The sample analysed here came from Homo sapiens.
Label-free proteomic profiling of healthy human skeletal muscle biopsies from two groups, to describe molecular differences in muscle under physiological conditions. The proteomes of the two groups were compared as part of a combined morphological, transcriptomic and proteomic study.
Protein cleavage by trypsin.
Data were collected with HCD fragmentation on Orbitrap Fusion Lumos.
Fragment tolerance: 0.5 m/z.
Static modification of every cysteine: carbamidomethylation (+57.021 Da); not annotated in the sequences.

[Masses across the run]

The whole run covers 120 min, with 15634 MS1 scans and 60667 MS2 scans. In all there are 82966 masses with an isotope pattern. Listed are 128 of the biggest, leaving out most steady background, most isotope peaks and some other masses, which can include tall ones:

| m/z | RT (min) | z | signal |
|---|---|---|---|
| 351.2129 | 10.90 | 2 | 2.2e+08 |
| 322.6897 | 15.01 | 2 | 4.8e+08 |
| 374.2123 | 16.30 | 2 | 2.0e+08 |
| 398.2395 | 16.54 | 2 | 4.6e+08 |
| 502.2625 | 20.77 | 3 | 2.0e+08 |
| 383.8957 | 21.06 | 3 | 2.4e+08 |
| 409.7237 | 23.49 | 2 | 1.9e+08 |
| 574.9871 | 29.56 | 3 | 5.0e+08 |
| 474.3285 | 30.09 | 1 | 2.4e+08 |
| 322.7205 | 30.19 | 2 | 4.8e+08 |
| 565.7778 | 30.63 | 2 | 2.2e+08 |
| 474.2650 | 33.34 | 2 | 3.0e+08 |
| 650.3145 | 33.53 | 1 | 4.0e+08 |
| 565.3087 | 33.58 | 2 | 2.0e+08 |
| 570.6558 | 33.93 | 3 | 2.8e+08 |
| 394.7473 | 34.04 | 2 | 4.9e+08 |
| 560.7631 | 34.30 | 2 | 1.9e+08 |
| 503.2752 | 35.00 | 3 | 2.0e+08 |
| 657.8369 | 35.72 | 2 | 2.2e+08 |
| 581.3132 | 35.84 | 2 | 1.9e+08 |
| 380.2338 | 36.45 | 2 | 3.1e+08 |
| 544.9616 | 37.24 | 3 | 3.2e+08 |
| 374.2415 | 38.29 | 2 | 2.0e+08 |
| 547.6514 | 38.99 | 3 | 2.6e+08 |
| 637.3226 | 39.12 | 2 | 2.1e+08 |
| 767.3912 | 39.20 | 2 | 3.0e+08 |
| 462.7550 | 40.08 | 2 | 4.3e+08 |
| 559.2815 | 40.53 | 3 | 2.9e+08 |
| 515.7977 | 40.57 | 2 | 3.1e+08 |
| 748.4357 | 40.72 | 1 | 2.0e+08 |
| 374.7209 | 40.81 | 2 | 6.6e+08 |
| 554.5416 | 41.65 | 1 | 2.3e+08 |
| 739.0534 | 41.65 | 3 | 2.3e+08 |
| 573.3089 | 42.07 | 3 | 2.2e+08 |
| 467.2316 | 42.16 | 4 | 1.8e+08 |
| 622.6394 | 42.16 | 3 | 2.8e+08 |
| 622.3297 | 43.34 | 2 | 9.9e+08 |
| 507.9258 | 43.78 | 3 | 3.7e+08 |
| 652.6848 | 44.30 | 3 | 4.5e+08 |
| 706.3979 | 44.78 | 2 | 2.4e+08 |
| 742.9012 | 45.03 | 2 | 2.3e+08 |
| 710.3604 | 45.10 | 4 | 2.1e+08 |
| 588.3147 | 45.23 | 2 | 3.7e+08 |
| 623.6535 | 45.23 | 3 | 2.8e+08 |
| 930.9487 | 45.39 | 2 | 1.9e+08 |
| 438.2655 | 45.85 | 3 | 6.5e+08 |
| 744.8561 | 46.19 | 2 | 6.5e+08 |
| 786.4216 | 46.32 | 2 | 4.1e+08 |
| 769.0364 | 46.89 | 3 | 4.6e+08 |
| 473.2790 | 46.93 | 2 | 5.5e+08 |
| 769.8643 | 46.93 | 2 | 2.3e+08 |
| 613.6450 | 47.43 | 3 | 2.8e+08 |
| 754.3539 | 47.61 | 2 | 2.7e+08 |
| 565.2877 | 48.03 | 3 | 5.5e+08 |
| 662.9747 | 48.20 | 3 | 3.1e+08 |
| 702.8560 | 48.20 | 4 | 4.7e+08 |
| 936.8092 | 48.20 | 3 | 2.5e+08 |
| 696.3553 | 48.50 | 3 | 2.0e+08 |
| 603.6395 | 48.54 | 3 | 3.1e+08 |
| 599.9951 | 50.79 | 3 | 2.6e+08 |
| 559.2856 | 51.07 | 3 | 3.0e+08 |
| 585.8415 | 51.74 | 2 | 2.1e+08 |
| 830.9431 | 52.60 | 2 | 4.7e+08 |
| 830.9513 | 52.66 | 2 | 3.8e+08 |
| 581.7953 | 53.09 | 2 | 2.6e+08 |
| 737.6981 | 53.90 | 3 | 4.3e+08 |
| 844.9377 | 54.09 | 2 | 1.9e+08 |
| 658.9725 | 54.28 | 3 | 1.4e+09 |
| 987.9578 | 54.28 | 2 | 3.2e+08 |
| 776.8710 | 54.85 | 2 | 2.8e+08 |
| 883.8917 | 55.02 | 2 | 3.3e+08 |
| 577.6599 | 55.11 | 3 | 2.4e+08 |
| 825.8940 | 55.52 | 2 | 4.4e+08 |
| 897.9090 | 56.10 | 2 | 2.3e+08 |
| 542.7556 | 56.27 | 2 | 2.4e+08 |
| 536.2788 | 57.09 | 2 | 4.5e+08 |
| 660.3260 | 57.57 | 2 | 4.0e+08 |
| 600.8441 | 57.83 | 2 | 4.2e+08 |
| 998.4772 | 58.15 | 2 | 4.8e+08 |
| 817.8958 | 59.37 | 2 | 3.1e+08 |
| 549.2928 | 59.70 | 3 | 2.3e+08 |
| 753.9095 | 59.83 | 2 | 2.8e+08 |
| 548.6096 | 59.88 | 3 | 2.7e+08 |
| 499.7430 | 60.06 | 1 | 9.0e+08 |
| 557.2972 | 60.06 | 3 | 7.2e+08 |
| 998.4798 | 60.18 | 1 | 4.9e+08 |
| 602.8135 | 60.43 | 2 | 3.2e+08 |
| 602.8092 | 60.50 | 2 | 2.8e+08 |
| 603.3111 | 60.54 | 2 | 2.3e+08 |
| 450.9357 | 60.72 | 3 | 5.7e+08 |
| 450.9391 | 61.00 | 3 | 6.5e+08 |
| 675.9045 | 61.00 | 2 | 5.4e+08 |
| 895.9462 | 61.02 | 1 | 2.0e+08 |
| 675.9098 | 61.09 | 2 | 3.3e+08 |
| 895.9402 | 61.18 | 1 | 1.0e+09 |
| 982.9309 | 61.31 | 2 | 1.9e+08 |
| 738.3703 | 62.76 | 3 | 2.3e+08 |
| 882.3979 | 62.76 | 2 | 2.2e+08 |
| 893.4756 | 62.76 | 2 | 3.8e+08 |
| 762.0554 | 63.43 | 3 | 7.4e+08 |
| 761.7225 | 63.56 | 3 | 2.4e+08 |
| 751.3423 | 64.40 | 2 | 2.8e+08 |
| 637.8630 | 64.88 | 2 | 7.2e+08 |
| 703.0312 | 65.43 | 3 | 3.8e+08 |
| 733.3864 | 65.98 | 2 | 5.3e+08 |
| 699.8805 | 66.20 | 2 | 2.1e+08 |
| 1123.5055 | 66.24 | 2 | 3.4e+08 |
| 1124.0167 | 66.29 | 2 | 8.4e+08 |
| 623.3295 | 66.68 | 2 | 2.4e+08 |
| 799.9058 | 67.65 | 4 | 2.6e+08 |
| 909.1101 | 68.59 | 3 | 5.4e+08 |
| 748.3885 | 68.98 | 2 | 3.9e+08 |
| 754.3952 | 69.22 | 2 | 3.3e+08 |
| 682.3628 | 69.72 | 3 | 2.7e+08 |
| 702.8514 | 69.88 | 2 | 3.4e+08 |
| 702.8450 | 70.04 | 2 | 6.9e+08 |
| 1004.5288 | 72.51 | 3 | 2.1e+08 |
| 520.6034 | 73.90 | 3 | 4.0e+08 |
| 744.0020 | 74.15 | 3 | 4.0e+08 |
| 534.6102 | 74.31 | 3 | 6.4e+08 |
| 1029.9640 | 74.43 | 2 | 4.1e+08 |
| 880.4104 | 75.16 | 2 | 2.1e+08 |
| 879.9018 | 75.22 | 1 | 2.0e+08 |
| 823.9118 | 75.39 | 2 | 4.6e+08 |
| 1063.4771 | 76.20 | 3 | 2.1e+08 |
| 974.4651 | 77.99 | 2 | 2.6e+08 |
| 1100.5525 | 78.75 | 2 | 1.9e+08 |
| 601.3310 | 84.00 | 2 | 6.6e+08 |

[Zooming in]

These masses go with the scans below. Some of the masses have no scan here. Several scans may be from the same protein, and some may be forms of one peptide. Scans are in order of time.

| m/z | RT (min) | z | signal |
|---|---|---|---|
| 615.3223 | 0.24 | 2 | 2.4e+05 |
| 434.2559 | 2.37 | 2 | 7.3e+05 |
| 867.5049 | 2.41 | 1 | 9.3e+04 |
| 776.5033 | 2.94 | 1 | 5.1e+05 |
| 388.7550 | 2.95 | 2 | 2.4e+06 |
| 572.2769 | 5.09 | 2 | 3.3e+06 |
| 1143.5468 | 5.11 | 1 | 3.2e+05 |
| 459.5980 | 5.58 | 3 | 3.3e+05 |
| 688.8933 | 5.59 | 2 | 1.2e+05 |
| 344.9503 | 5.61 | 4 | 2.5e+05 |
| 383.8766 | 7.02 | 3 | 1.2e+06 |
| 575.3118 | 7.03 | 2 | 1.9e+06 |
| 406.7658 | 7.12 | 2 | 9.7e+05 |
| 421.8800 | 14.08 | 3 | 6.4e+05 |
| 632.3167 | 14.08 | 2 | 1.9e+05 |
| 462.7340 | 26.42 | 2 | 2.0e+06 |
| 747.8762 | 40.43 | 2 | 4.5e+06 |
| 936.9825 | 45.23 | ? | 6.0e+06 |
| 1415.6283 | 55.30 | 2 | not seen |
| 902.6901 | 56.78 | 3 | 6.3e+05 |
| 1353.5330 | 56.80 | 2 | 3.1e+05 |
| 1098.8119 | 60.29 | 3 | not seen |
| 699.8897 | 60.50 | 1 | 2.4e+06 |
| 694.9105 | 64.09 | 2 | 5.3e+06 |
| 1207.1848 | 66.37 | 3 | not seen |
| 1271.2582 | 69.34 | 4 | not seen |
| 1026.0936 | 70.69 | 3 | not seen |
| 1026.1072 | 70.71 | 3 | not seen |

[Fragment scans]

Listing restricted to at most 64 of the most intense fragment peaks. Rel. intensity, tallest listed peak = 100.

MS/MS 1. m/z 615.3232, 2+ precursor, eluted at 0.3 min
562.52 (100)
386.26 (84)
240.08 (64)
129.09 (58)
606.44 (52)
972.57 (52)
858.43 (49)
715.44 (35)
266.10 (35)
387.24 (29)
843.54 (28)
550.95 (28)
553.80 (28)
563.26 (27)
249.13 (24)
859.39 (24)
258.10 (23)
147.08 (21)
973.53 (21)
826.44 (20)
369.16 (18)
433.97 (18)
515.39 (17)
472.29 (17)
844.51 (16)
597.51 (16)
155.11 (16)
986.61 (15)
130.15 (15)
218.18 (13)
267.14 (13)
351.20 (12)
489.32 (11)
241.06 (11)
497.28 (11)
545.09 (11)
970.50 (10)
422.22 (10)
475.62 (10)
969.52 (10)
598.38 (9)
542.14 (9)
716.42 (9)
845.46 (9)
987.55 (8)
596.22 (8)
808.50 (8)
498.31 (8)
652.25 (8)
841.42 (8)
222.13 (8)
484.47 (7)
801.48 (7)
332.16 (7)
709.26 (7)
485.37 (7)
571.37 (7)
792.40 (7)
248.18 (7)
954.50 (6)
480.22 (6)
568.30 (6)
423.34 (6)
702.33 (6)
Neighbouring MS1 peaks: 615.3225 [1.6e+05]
Fragment matches: 147.08 (y1 +K), 218.18 (y2 +A), 386.26 (y4 +PA), 715.44 (y7 +VTE), 843.54 (y8 +Q), 972.57 (y9 +E), 550.95 (y10++ +K), 387.24 (b3 +EKE), 129.09 (y1-H2O), 954.50 (y9-H2O), 369.16 (b3-H2O), 497.28 (b4-H2O), 258.10 (b2 or y5++), 515.39 (y5 or b4), 826.44 (b7-H2O or y8-NH3), 606.44 (precursor-H2O++), 716.42 (y7 isotope), 973.53 (y9 isotope)
Possible identities:
  EKEQVTEPAAK	99%
Source protein: Titin (TTN, Q8WZ42)

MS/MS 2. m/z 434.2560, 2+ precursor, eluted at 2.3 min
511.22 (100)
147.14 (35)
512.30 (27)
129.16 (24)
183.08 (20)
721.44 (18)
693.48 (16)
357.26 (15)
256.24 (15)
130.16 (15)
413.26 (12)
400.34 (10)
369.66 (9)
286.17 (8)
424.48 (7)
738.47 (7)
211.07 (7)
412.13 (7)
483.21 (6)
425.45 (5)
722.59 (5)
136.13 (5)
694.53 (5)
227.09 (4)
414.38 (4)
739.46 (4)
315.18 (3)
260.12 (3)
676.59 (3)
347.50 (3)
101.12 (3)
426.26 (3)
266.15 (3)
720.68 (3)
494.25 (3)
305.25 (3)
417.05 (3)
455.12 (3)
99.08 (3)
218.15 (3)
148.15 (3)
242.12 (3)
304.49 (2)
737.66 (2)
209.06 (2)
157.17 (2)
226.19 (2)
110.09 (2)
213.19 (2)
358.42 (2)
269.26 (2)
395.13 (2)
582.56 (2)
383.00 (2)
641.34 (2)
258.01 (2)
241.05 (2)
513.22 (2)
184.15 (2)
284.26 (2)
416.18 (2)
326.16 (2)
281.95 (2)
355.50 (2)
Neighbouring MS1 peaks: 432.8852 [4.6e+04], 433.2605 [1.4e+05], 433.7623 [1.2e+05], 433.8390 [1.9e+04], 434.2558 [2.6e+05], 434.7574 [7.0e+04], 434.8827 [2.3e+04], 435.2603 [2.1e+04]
Fragment matches: 147.14 (y1 +K), 260.12 (y2 +I), 357.26 (y3 +P), 286.17 (b2 +RE), 511.22 (b4 +PQ), 256.24 (b4++), 721.44 (b6 +PI), 494.25 (b4-NH3), 129.16 (a1 or y1-H2O), 693.48 (y6-H2O or a6), 358.42 (y3 isotope), 512.30 (b4 isotope), 722.59 (b6 isotope)
Possible identities:
  REPQPIK	95%
Source protein: Titin (TTN, Q8WZ42)

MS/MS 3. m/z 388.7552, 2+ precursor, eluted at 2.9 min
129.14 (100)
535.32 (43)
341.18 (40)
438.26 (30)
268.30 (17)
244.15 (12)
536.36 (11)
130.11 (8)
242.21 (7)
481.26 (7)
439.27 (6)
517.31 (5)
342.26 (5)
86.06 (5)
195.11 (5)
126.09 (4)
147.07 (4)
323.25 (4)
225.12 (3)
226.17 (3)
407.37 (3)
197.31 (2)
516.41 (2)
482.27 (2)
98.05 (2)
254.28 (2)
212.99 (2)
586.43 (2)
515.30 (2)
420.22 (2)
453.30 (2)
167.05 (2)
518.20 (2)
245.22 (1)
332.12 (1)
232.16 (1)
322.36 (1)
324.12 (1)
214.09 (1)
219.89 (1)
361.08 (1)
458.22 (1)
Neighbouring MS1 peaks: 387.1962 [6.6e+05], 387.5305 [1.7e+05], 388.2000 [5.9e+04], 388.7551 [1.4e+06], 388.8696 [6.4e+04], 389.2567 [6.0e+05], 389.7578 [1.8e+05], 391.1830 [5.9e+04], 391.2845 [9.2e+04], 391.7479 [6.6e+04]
Fragment matches: 147.07 (y1 +K), 244.15 (y2 +P), 341.18 (y3 +P), 438.26 (y4 +P), 535.32 (y5 +P), 268.30 (y5++), 242.21 (b2 +LK), 129.14 (y1-H2O), 323.25 (y3-H2O), 517.31 (y5-H2O), 225.12 (b2-NH3), 516.41 (b5-NH3), 439.27 (y4 isotope), 518.20 (y5-H2O isotope), 536.36 (y5 isotope)
Possible identities:
  LKPPPPK	99%
Source protein: Titin (TTN, Q8WZ42)

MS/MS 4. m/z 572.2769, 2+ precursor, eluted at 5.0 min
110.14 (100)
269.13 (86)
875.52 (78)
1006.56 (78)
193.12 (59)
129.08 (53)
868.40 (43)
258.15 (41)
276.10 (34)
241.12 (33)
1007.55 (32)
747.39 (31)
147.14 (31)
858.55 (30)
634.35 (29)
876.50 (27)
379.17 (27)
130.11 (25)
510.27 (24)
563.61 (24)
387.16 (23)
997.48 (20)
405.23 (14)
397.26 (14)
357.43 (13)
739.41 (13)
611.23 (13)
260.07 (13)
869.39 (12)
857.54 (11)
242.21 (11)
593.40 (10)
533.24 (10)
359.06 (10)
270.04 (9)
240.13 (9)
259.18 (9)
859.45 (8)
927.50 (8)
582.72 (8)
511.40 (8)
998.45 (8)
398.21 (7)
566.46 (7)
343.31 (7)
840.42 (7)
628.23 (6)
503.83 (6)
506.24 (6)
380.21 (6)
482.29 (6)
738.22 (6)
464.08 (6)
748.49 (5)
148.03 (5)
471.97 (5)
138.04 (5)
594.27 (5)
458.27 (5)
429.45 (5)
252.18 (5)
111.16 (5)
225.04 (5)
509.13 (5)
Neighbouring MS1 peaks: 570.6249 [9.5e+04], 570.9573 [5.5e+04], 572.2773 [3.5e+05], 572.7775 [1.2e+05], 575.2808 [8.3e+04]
Fragment matches: 147.14 (y1 +K), 276.10 (y2 +E), 405.23 (y3 +E), 533.24 (y4 +Q), 634.35 (y5 +T), 747.39 (y6 +I), 875.52 (y7 +Q), 1006.56 (y8 +M), 503.83 (y8++), 269.13 (b2 +HM), 397.26 (b3 +Q), 510.27 (b4 +I), 611.23 (b5 +T), 739.41 (b6 +Q), 868.40 (b7 +E), 997.48 (b8 +E), 129.08 (y1-H2O), 387.16 (y3-H2O), 857.54 (y7-H2O), 379.17 (b3-H2O), 593.40 (b5-H2O), 241.12 (a2), 482.29 (a4), 840.42 (a7), 258.15 (y2-H2O or y4-H2O++), 563.61 (precursor-H2O++), 511.40 (b4 isotope), 748.49 (y6 isotope), 869.39 (b7 isotope), 876.50 (y7 isotope), 998.45 (b8 isotope), 1007.55 (y8 isotope)
Possible identities:
  HMQITQEEK	99%
Source protein: Titin (TTN, Q8WZ42)

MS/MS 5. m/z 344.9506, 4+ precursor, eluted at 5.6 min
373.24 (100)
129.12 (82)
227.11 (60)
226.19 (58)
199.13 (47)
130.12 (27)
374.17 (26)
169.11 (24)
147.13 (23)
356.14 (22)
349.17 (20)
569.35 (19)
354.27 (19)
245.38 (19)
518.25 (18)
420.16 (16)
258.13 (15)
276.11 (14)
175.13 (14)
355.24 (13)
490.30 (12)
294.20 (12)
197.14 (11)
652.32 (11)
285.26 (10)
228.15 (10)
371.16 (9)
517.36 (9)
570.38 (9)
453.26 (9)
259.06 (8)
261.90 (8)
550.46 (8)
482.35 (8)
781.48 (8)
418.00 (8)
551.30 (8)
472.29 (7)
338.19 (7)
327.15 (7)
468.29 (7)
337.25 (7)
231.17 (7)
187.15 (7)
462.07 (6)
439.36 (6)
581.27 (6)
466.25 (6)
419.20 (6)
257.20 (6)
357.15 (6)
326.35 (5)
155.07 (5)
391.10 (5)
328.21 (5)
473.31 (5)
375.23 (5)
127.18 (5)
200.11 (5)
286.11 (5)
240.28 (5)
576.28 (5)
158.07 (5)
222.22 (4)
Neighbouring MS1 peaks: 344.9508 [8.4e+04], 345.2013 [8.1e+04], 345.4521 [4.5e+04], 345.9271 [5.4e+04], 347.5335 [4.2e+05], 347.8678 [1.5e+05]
Fragment matches: 147.13 (y1 +K), 276.11 (y2 +E), 373.24 (y3 +P), 187.15 (y3++), 472.29 (y4 +V), 569.35 (y5 +P), 285.26 (y5++), 349.17 (y6++ +K), 197.14 (b2 +VP), 129.12 (y1-H2O), 258.13 (y2-H2O), 517.36 (y9-H2O++), 169.11 (a2), 374.17 (y3 isotope), 570.38 (y5 isotope)
Possible identities:
  VPEEPKKPVPEK	99%
Source protein: Titin (TTN, Q8WZ42)

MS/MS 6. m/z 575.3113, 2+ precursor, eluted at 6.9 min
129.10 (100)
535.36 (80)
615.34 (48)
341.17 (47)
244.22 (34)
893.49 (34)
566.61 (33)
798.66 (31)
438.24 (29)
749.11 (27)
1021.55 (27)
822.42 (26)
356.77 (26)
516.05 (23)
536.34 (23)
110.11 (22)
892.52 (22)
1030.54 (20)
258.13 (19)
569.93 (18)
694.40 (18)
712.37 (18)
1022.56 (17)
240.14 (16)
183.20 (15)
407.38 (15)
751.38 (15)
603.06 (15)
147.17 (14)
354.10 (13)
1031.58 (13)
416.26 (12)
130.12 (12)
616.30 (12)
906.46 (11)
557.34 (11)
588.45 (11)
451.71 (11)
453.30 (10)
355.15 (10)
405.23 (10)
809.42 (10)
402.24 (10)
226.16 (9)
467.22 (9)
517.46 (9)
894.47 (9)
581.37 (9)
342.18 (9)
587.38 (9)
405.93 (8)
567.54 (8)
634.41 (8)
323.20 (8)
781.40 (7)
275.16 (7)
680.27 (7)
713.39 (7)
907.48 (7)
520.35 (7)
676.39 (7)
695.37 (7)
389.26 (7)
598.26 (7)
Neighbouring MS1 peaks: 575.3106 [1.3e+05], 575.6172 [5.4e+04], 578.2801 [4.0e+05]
Fragment matches: 147.17 (y1 +K), 244.22 (y2 +P), 341.17 (y3 +P), 438.24 (y4 +P), 535.36 (y5 +P), 634.41 (y6 +V), 892.52 (y8 +EE), 1021.55 (y9 +E), 258.13 (b2 +KE), 615.34 (b5 +EEV), 712.37 (b6 +P), 809.42 (b7 +P), 906.46 (b8 +P), 129.10 (y1-H2O), 226.16 (y2-H2O), 323.20 (y3-H2O), 240.14 (b2-H2O), 598.26 (b5-NH3), 694.40 (b6-H2O), 781.40 (a7), 566.61 (precursor-H2O++), 536.34 (y5 isotope), 616.30 (b5 isotope), 713.39 (b6 isotope), 907.48 (b8 isotope), 1022.56 (y9 isotope)
Possible identities:
  KEEEVPPPPK	99%
Source protein: Titin (TTN, Q8WZ42)

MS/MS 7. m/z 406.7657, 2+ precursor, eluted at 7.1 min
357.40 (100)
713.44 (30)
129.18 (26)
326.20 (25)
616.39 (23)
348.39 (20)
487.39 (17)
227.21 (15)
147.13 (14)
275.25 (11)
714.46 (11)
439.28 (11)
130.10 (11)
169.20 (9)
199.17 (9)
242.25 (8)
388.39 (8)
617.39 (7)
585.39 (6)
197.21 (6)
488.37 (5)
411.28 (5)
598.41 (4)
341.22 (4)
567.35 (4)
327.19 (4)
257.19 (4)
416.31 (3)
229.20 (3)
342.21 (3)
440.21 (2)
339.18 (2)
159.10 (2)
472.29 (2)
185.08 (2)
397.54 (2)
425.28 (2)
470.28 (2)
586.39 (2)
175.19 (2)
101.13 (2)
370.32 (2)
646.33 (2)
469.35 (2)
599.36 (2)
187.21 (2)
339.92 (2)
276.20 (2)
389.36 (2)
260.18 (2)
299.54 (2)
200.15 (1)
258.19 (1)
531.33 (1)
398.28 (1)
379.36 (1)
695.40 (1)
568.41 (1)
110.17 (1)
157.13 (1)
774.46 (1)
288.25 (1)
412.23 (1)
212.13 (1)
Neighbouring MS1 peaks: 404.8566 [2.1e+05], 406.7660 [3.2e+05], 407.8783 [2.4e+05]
Fragment matches: 147.13 (y1 +K), 275.25 (y2 +K), 388.39 (y3 +I), 487.39 (y4 +V), 616.39 (y5 +E), 713.44 (y6 +P), 357.40 (y6++), 197.21 (b2 +VP), 326.20 (b3 +E), 425.28 (b4 +V), 129.18 (y1-H2O), 257.19 (y2-H2O), 470.28 (y4-NH3), 598.41 (y5-H2O), 348.39 (y6-H2O++), 169.20 (a2), 389.36 (y3 isotope), 488.37 (y4 isotope), 617.39 (y5 isotope), 714.46 (y6 isotope)
Possible identities:
  VPEVIKK	99%
Source protein: Titin (TTN, Q8WZ42) (or a close relative)

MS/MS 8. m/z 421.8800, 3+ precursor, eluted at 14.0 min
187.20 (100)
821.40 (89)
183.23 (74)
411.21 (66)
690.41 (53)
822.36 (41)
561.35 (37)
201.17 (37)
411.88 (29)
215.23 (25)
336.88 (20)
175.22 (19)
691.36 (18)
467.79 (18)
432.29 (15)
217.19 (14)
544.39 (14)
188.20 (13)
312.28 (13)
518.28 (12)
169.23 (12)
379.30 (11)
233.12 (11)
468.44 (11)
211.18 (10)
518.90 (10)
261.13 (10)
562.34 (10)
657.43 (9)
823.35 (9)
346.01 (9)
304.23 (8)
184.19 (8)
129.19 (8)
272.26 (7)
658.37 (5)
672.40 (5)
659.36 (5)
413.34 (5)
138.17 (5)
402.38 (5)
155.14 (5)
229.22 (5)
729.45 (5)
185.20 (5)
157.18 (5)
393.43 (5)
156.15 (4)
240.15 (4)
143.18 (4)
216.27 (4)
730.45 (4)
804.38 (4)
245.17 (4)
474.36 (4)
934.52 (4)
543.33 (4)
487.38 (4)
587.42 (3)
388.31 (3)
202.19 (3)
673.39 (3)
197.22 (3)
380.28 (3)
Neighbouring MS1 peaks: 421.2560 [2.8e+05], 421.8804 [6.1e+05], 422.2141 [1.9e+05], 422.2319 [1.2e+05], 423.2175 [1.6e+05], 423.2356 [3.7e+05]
Fragment matches: 175.22 (y1 +R), 304.23 (y2 +E), 432.29 (y3 +K), 561.35 (y4 +E), 690.41 (y5 +E), 821.40 (y6 +M), 411.21 (y6++), 934.52 (y7 +I), 467.79 (y7++), 518.28 (y8++ +T), 379.30 (y9+++ +V), 229.22 (b2 +EV), 157.18 (y1-H2O), 543.33 (y4-H2O), 544.39 (y4-NH3), 672.40 (y5-H2O), 336.88 (y5-H2O++), 211.18 (b2-H2O), 201.17 (a2), 312.28 (b3-H2O or y7+++), 346.01 (y5++ or y8+++), 562.34 (y4 isotope), 691.36 (y5 isotope), 822.36 (y6 isotope)
Possible identities:
  EVTIMEEKER	99%
Source protein: Titin (TTN, Q8WZ42)

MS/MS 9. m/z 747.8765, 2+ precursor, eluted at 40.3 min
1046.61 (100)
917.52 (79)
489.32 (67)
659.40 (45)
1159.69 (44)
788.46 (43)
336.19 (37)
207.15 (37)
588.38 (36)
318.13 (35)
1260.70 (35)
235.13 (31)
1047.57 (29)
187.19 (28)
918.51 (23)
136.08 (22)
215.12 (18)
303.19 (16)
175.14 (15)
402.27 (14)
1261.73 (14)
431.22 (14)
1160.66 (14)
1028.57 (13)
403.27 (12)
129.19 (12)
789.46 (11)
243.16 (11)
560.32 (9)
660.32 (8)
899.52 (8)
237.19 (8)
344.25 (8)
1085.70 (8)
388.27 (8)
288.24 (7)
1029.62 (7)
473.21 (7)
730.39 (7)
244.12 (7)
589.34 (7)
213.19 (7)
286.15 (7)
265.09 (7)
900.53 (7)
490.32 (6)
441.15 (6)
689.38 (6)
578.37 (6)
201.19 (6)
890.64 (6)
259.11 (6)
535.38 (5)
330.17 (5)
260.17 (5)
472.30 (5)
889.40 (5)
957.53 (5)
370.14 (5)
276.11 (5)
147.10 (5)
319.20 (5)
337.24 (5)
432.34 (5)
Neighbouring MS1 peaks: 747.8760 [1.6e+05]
Fragment matches: 175.14 (y1 +R), 303.19 (y2 +Q), 402.27 (y3 +V), 489.32 (y4 +S), 588.38 (y5 +V), 659.40 (y6 +A), 330.17 (y6++), 788.46 (y7 +E), 917.52 (y8 +E), 1046.61 (y9 +E), 1159.69 (y10 +L), 1260.70 (y11 +T), 235.13 (b2 +AY), 336.19 (b3 +T), 578.37 (b5 +LE), 286.15 (y2-NH3), 472.30 (y4-NH3), 899.52 (y8-H2O), 1028.57 (y9-H2O), 318.13 (b3-H2O), 431.22 (b4-H2O), 560.32 (b5-H2O), 689.38 (b6-H2O), 889.40 (b8-H2O), 207.15 (a2), 136.08 (immonium Y), 432.34 (b4-H2O isotope), 490.32 (y4 isotope), 589.34 (y5 isotope), 660.32 (y6 isotope), 789.46 (y7 isotope), 918.51 (y8 isotope), 1029.62 (y9-H2O isotope), 1047.57 (y9 isotope), 1160.66 (y10 isotope), 1261.73 (y11 isotope)
Possible identities:
  AYTLEEEAVSVQR	99%
Source protein: Titin (TTN, Q8WZ42)

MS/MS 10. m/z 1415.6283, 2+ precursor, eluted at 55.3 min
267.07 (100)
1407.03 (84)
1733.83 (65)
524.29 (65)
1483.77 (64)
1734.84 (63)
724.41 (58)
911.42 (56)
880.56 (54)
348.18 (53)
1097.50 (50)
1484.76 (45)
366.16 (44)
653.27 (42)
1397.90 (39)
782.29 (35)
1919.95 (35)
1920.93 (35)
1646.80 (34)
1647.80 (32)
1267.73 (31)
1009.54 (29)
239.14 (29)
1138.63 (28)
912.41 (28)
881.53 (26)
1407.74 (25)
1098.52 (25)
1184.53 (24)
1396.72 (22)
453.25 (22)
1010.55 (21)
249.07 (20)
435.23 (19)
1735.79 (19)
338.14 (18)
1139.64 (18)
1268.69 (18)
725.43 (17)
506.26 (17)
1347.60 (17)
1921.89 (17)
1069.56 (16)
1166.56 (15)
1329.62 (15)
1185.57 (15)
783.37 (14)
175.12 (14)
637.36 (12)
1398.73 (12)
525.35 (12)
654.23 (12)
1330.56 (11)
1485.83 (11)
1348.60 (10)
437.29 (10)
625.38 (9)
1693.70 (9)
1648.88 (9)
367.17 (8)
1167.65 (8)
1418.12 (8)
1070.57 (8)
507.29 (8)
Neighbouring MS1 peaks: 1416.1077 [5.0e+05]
Fragment matches: 175.12 (y1 +R), 437.29 (y3 +VY), 637.36 (y5 +IS), 724.41 (y6 +S), 880.56 (y8 +GV), 1009.54 (y9 +E), 1138.63 (y10 +E), 1267.73 (y11 +E), 1396.72 (y12 +E), 1483.77 (y13 +S), 1646.80 (y14 +Y), 1733.83 (y15 +S), 1919.95 (y16 +W), 267.07 (b2 +HE), 366.16 (b3 +V), 453.25 (b4 +S), 653.27 (b6 +AE), 782.29 (b7 +E), 911.42 (b8 +E), 1097.50 (b9 +W), 1184.53 (b10 +S), 1347.60 (b11 +Y), 249.07 (b2-H2O), 348.18 (b3-H2O), 435.23 (b4-H2O), 506.26 (b5-H2O), 1166.56 (b10-H2O), 1329.62 (b11-H2O), 239.14 (a2), 625.38 (a6), 1069.56 (a9), 338.14 (y2 or a3), 524.29 (y4 or b5), 1407.03 (precursor-H2O++), 367.17 (b3 isotope), 654.23 (b6 isotope), 725.43 (y6 isotope), 783.37 (b7 isotope), 881.53 (y8 isotope), 912.41 (b8 isotope), 1010.55 (y9 isotope), 1098.52 (b9 isotope), 1139.64 (y10 isotope), 1167.65 (b10-H2O isotope), 1185.57 (b10 isotope), 1268.69 (y11 isotope), 1330.56 (b11-H2O isotope), 1348.60 (b11 isotope), 1484.76 (y13 isotope), 1647.80 (y14 isotope), 1734.84 (y15 isotope), 1920.93 (y16 isotope)
Possible identities:
  HEVSAEEEWSYSEEEEGVSISVYR	99%
Source protein: Titin (TTN, Q8WZ42)

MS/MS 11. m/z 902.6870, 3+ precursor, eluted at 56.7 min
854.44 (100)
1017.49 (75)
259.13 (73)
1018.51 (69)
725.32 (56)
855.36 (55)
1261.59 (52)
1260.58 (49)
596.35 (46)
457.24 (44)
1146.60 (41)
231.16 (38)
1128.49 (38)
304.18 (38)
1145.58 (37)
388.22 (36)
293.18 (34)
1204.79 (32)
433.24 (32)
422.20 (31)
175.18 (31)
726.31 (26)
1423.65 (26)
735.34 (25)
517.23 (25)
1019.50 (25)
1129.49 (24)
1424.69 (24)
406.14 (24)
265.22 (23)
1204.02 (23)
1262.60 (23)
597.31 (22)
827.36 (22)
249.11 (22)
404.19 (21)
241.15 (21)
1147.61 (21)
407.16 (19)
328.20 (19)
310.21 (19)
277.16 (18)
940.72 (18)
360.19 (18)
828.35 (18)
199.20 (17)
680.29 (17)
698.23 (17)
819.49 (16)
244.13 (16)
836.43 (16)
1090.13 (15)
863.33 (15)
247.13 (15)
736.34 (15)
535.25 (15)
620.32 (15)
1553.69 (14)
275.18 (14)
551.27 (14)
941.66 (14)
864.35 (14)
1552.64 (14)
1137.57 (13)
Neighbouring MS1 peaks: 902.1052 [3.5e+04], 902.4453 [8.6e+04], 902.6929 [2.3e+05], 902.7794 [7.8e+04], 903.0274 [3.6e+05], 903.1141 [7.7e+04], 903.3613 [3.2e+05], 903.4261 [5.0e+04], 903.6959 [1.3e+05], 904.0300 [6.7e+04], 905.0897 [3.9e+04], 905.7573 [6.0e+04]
Fragment matches: 175.18 (y1 +R), 304.18 (y2 +E), 433.24 (y3 +E), 596.35 (y4 +Y), 725.32 (y5 +E), 854.44 (y6 +E), 1017.49 (y7 +Y), 1145.58 (y8 +Q), 1260.58 (y9 +D), 1423.65 (y10 +Y), 1552.64 (y11 +E), 940.72 (y14++ +PTE), 277.16 (b2 +EF), 406.14 (b3 +E), 535.25 (b4 +E), 698.23 (b5 +Y), 827.36 (b6 +E), 1137.57 (b17++), 388.22 (b3-H2O), 517.23 (b4-H2O), 680.29 (b5-H2O), 249.11 (a2), 836.43 (y6-H2O or b13-H2O++), 1128.49 (b17-H2O++ or y8-NH3), 597.31 (y4 isotope), 726.31 (y5 isotope), 855.36 (y6 isotope), 1424.69 (y10 isotope), 1553.69 (y11 isotope)
Possible identities:
  EFEEYEPTEEYDQYEEYEER	99%
Source protein: Titin (TTN, Q8WZ42)

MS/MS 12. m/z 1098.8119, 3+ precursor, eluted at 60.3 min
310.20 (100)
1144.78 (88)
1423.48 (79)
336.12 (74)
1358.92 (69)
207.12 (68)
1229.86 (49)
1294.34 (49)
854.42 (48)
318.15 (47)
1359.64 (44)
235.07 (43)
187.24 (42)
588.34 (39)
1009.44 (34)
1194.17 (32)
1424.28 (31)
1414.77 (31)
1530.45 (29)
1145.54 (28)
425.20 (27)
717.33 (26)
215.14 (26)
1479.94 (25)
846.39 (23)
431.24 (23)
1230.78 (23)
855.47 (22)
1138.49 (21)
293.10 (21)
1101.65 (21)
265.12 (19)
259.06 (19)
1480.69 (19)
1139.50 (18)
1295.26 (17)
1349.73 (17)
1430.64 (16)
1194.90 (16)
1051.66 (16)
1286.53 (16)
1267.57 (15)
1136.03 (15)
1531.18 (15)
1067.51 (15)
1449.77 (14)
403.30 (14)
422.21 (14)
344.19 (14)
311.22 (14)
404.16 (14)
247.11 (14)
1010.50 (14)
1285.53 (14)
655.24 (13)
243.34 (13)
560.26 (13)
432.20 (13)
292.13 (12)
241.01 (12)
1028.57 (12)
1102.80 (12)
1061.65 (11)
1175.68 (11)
Fragment matches: 310.20 (y2 +YK), 425.20 (y3 +D), 588.34 (y4 +Y), 717.33 (y5 +E), 846.39 (y6 +E), 1009.44 (y7 +Y), 1138.49 (y8 +E), 1267.57 (y9 +E), 1430.64 (y10 +Y), 1051.66 (y15++), 1144.78 (y17++ +SV), 1194.17 (y18++ +V), 1229.86 (y19++ +A), 1294.34 (y20++ +E), 1358.92 (y21++ +E), 1423.48 (y22++ +E), 1479.94 (y23++ +L), 1530.45 (y24++ +T), 235.07 (b2 +AY), 336.12 (b3 +T), 292.13 (y2-H2O), 293.10 (y2-NH3), 1349.73 (y21-H2O++), 318.15 (b3-H2O), 431.24 (b4-H2O), 560.26 (b5-H2O), 207.12 (a2), 1010.50 (y7 isotope), 1139.50 (y8 isotope)
Possible identities:
  AYTLEEEAVSVQREEEYEEYEEYDYK at M+1	70%
  AYTLEEEAVSVQ[Deamidated]REEEYEEYEEYDYK	30%
Source protein: Titin (TTN, Q8WZ42)

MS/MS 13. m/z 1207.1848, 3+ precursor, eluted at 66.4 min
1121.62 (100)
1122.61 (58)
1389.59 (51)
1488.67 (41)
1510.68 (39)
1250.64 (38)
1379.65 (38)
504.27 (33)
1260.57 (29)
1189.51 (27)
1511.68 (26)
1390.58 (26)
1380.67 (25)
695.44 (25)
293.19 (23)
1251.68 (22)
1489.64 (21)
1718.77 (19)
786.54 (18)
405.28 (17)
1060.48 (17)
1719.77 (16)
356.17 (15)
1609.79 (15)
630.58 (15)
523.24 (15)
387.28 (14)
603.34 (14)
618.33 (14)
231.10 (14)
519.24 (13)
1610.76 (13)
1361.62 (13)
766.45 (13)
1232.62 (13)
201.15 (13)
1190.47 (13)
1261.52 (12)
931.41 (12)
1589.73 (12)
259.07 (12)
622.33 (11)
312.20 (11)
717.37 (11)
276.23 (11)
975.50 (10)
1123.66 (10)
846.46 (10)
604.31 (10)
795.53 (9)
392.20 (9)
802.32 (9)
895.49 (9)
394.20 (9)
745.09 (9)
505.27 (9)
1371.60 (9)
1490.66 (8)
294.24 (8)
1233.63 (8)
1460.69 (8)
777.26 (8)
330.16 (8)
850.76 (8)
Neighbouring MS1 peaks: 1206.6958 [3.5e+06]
Fragment matches: 276.23 (y2 +EK), 405.28 (y3 +E), 504.27 (y4 +V), 603.34 (y5 +V), 766.45 (y6 +Y), 895.49 (y7 +E), 1121.62 (y9 +PE), 1250.64 (y10 +E), 1379.65 (y11 +E), 1510.68 (y12 +M), 1609.79 (y13 +V), 259.07 (b2 +EE), 802.32 (b6), 931.41 (b7 +E), 1060.48 (b8 +E), 1189.51 (b9 +E), 1260.57 (b10 +A), 1389.59 (b11 +E), 695.44 (b11++), 1488.67 (b12 +V), 745.09 (b12++), 1589.73 (b13 +T), 795.53 (b13++), 1718.77 (b14 +E), 387.28 (y3-H2O), 1371.60 (b11-H2O), 850.76 (b14-H2O++), 231.10 (a2), 1460.69 (a12), 1232.62 (y10-H2O or a10), 1361.62 (y11-H2O or a11), 505.27 (y4 isotope), 1122.61 (y9 isotope), 1190.47 (b9 isotope), 1251.68 (y10 isotope), 1261.52 (b10 isotope), 1380.67 (y11 isotope), 1390.58 (b11 isotope), 1489.64 (b12 isotope), 1511.68 (y12 isotope), 1610.76 (y13 isotope), 1719.77 (b14 isotope)
Possible identities:
  EEEREEEEEAEVTEYEVMEEPEEYVVEEK	90%
Source protein: Titin (TTN, Q8WZ42)

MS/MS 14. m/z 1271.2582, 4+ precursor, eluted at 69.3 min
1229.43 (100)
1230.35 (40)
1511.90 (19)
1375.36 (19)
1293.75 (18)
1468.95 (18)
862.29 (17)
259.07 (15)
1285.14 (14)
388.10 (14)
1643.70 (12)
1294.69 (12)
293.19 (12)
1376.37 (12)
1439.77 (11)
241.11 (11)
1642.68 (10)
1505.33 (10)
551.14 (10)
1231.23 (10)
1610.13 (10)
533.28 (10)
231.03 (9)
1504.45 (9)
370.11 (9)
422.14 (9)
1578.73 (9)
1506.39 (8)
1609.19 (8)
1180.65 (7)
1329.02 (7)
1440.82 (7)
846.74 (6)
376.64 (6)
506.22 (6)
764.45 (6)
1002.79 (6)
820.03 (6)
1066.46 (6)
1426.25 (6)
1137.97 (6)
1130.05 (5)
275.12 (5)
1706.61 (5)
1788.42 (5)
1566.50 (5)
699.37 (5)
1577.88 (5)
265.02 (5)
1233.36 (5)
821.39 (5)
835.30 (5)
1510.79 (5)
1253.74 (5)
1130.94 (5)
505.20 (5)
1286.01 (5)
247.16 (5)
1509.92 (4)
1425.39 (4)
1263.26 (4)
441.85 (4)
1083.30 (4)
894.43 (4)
Fragment matches: 376.64 (y5++), 862.29 (y12++), 1130.05 (y16++), 1180.65 (y17++ +T), 1229.43 (y18++ +P), 1293.75 (y19++ +E), 1439.77 (y21++ +EY), 1504.45 (y22++ +E), 1577.88 (y23++ +F), 1137.97 (y25+++ +KE), 1425.39 (y31+++), 259.07 (b2 +EE), 388.10 (b3 +E), 551.14 (b4 +Y), 1505.33 (y33-H2O+++), 241.11 (b2-H2O), 370.11 (b3-H2O), 533.28 (b4-H2O), 1083.30 (b8-H2O), 231.03 (a2), 1643.70 (a12), 1285.14 (y28+++ or y19-NH3++), 1375.36 (y20++ or b10-H2O)
Possible identities:
  EEEYEEYEEYDYKEFEEYEPTEEYDQYEEYEEREYER	90%
Source protein: Titin (TTN, Q8WZ42)

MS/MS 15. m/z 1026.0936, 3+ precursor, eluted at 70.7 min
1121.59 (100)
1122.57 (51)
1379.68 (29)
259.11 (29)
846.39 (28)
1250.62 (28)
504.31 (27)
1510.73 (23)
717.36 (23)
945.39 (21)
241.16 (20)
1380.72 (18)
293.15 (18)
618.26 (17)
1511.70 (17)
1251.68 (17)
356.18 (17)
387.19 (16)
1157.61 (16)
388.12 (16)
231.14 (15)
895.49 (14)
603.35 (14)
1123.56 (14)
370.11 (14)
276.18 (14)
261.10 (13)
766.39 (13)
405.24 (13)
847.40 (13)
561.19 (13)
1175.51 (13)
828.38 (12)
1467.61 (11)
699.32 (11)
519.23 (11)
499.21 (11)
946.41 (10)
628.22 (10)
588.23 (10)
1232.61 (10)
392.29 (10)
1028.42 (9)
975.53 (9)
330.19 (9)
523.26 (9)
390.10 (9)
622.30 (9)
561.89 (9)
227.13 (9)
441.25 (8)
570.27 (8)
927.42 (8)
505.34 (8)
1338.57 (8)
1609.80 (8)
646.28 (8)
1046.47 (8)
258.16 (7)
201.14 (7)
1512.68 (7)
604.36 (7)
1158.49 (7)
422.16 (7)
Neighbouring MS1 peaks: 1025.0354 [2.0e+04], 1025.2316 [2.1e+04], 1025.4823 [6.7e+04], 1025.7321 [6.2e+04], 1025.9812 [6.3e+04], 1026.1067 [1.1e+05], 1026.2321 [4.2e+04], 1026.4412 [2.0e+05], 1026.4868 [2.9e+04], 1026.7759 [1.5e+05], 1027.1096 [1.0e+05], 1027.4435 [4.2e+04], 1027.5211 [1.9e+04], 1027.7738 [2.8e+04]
Compared with scan 13, this peptide measures about 543.27 Da lighter. Shared peaks include scan 13's y5, y6, y7, y9, y10, y11, y12 and y13. Shifted by that mass: scan 13's b9 to 646.28 (b5 here), b10 to 717.36 (b6 here), b11 to 846.39 (b7 here), b12 to 945.39 (b8 here), b13 to 1046.47 (b9 here).
Fragment matches: 276.18 (y2 +EK), 405.24 (y3 +E), 504.31 (y4 +V), 603.35 (y5 +V), 766.39 (y6 +Y), 895.49 (y7 +E), 1121.59 (y9 +PE), 1250.62 (y10 +E), 1379.68 (y11 +E), 1510.73 (y12 +M), 1609.80 (y13 +V), 259.11 (b2 +EE), 646.28 (b5 +EEE), 717.36 (b6 +A), 846.39 (b7 +E), 945.39 (b8 +V), 1046.47 (b9 +T), 1175.51 (b10 +E), 1338.57 (b11 +Y), 1467.61 (b12 +E), 258.16 (y2-H2O), 387.19 (y3-H2O), 1232.61 (y10-H2O), 241.16 (b2-H2O), 370.11 (b3-H2O), 499.21 (b4-H2O), 628.22 (b5-H2O), 699.32 (b6-H2O), 828.38 (b7-H2O), 927.42 (b8-H2O), 1028.42 (b9-H2O), 231.14 (a2), 618.26 (a5), 505.34 (y4 isotope), 604.36 (y5 isotope), 847.40 (b7 isotope), 946.41 (b8 isotope), 1122.57 (y9 isotope), 1251.68 (y10 isotope), 1380.72 (y11 isotope), 1511.70 (y12 isotope)
Possible identities:
  EEEEEAEVTEYEVMEEPEEYVVEEK	90%
Source protein: Titin (TTN, Q8WZ42)

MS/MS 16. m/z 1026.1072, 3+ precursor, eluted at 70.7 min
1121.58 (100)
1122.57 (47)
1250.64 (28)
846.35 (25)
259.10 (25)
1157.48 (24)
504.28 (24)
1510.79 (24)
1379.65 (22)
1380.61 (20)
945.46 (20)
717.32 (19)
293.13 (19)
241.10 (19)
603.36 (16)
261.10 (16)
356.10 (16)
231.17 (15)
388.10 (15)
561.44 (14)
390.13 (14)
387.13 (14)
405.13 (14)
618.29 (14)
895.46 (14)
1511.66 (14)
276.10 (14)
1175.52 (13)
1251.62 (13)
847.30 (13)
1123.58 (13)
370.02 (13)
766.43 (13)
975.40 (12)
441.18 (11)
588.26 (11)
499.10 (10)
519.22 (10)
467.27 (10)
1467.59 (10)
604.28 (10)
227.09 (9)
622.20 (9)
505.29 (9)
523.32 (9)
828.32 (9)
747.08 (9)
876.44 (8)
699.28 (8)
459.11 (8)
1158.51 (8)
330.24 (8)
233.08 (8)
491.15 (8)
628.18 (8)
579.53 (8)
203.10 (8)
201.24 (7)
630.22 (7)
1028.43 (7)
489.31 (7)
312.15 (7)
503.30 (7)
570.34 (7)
The same precursor as scan 15 and at about the same time. Shared peaks include scan 15's y4, y5, y6, y7, y9, y10, y11 and y12.
Fragment matches: 276.10 (y2 +EK), 405.13 (y3 +E), 203.10 (y3++), 504.28 (y4 +V), 603.36 (y5 +V), 766.43 (y6 +Y), 895.46 (y7 +E), 1121.58 (y9 +PE), 561.44 (y9++), 1250.64 (y10 +E), 1379.65 (y11 +E), 1510.79 (y12 +M), 259.10 (b2 +EE), 388.10 (b3 +E), 717.32 (b6 +EEA), 846.35 (b7 +E), 945.46 (b8 +V), 1175.52 (b10 +TE), 1467.59 (b12 +YE), 241.10 (b2-H2O), 499.10 (b4-H2O), 628.18 (b5-H2O), 699.28 (b6-H2O), 828.32 (b7-H2O), 1028.43 (b9-H2O), 1157.48 (b10-H2O), 231.17 (a2), 489.31 (a4), 618.29 (a5), 505.29 (y4 isotope), 847.30 (b7 isotope), 1122.57 (y9 isotope), 1158.51 (b10-H2O isotope), 1251.62 (y10 isotope), 1380.61 (y11 isotope), 1511.66 (y12 isotope)
Possible identities:
  EEEEEAEVTEYEVMEEPEEYVVEEK	90%
Source protein: Titin (TTN, Q8WZ42)

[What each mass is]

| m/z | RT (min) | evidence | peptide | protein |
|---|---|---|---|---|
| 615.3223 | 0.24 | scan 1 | EKEQVTEPAAK | TTN |
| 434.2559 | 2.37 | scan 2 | REPQPIK | TTN |
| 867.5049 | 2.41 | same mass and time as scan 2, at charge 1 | REPQPIK | TTN |
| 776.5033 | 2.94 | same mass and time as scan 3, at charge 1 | LKPPPPK | TTN |
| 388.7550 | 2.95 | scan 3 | LKPPPPK | TTN |
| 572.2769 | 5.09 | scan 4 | HMQITQEEK | TTN |
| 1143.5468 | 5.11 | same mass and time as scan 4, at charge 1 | HMQITQEEK | TTN |
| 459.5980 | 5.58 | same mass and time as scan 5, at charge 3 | VPEEPKKPVPEK | TTN |
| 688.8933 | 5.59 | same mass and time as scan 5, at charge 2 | VPEEPKKPVPEK | TTN |
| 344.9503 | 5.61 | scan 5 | VPEEPKKPVPEK | TTN |
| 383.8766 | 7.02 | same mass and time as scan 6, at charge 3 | KEEEVPPPPK | TTN |
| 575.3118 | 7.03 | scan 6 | KEEEVPPPPK | TTN |
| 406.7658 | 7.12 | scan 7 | VPEVIKK | TTN (or a close relative) |
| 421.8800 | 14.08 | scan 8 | EVTIMEEKER | TTN |
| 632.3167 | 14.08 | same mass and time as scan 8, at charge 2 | EVTIMEEKER | TTN |
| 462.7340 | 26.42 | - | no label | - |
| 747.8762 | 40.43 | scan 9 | AYTLEEEAVSVQR | TTN |
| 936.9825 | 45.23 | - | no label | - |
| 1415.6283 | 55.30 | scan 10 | HEVSAEEEWSYSEEEEGVSISVYR | TTN |
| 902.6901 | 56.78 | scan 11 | EFEEYEPTEEYDQYEEYEER | TTN |
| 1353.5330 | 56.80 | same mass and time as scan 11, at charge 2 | EFEEYEPTEEYDQYEEYEER | TTN |
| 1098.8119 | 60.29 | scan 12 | AYTLEEEAVSVQREEEYEEYEEYDYK at M+1 (uncertain) | TTN |
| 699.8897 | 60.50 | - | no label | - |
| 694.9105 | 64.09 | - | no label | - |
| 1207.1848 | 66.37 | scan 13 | EEEREEEEEAEVTEYEVMEEPEEYVVEEK | TTN |
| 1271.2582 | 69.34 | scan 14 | EEEYEEYEEYDYKEFEEYEPTEEYDQYEEYEEREYER | TTN |
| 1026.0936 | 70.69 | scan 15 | EEEEEAEVTEYEVMEEPEEYVVEEK | TTN |
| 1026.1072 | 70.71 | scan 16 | EEEEEAEVTEYEVMEEPEEYVVEEK | TTN |

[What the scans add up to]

- Scans 1, 2, 3, 4, 5, 6, 7, 8, 9, 10, 11, 12, 13, 14, 15 and 16: 15 peptides of Titin (TTN, Q8WZ42). These scans cover residues 10344-10353, 10414-10466, 10535-10546, 10567-10575, 10639-10705, 10759-10765, 10786-10796 and 11196-11202 of its 34350 residues. 1 of the peptides could also come from a close relative.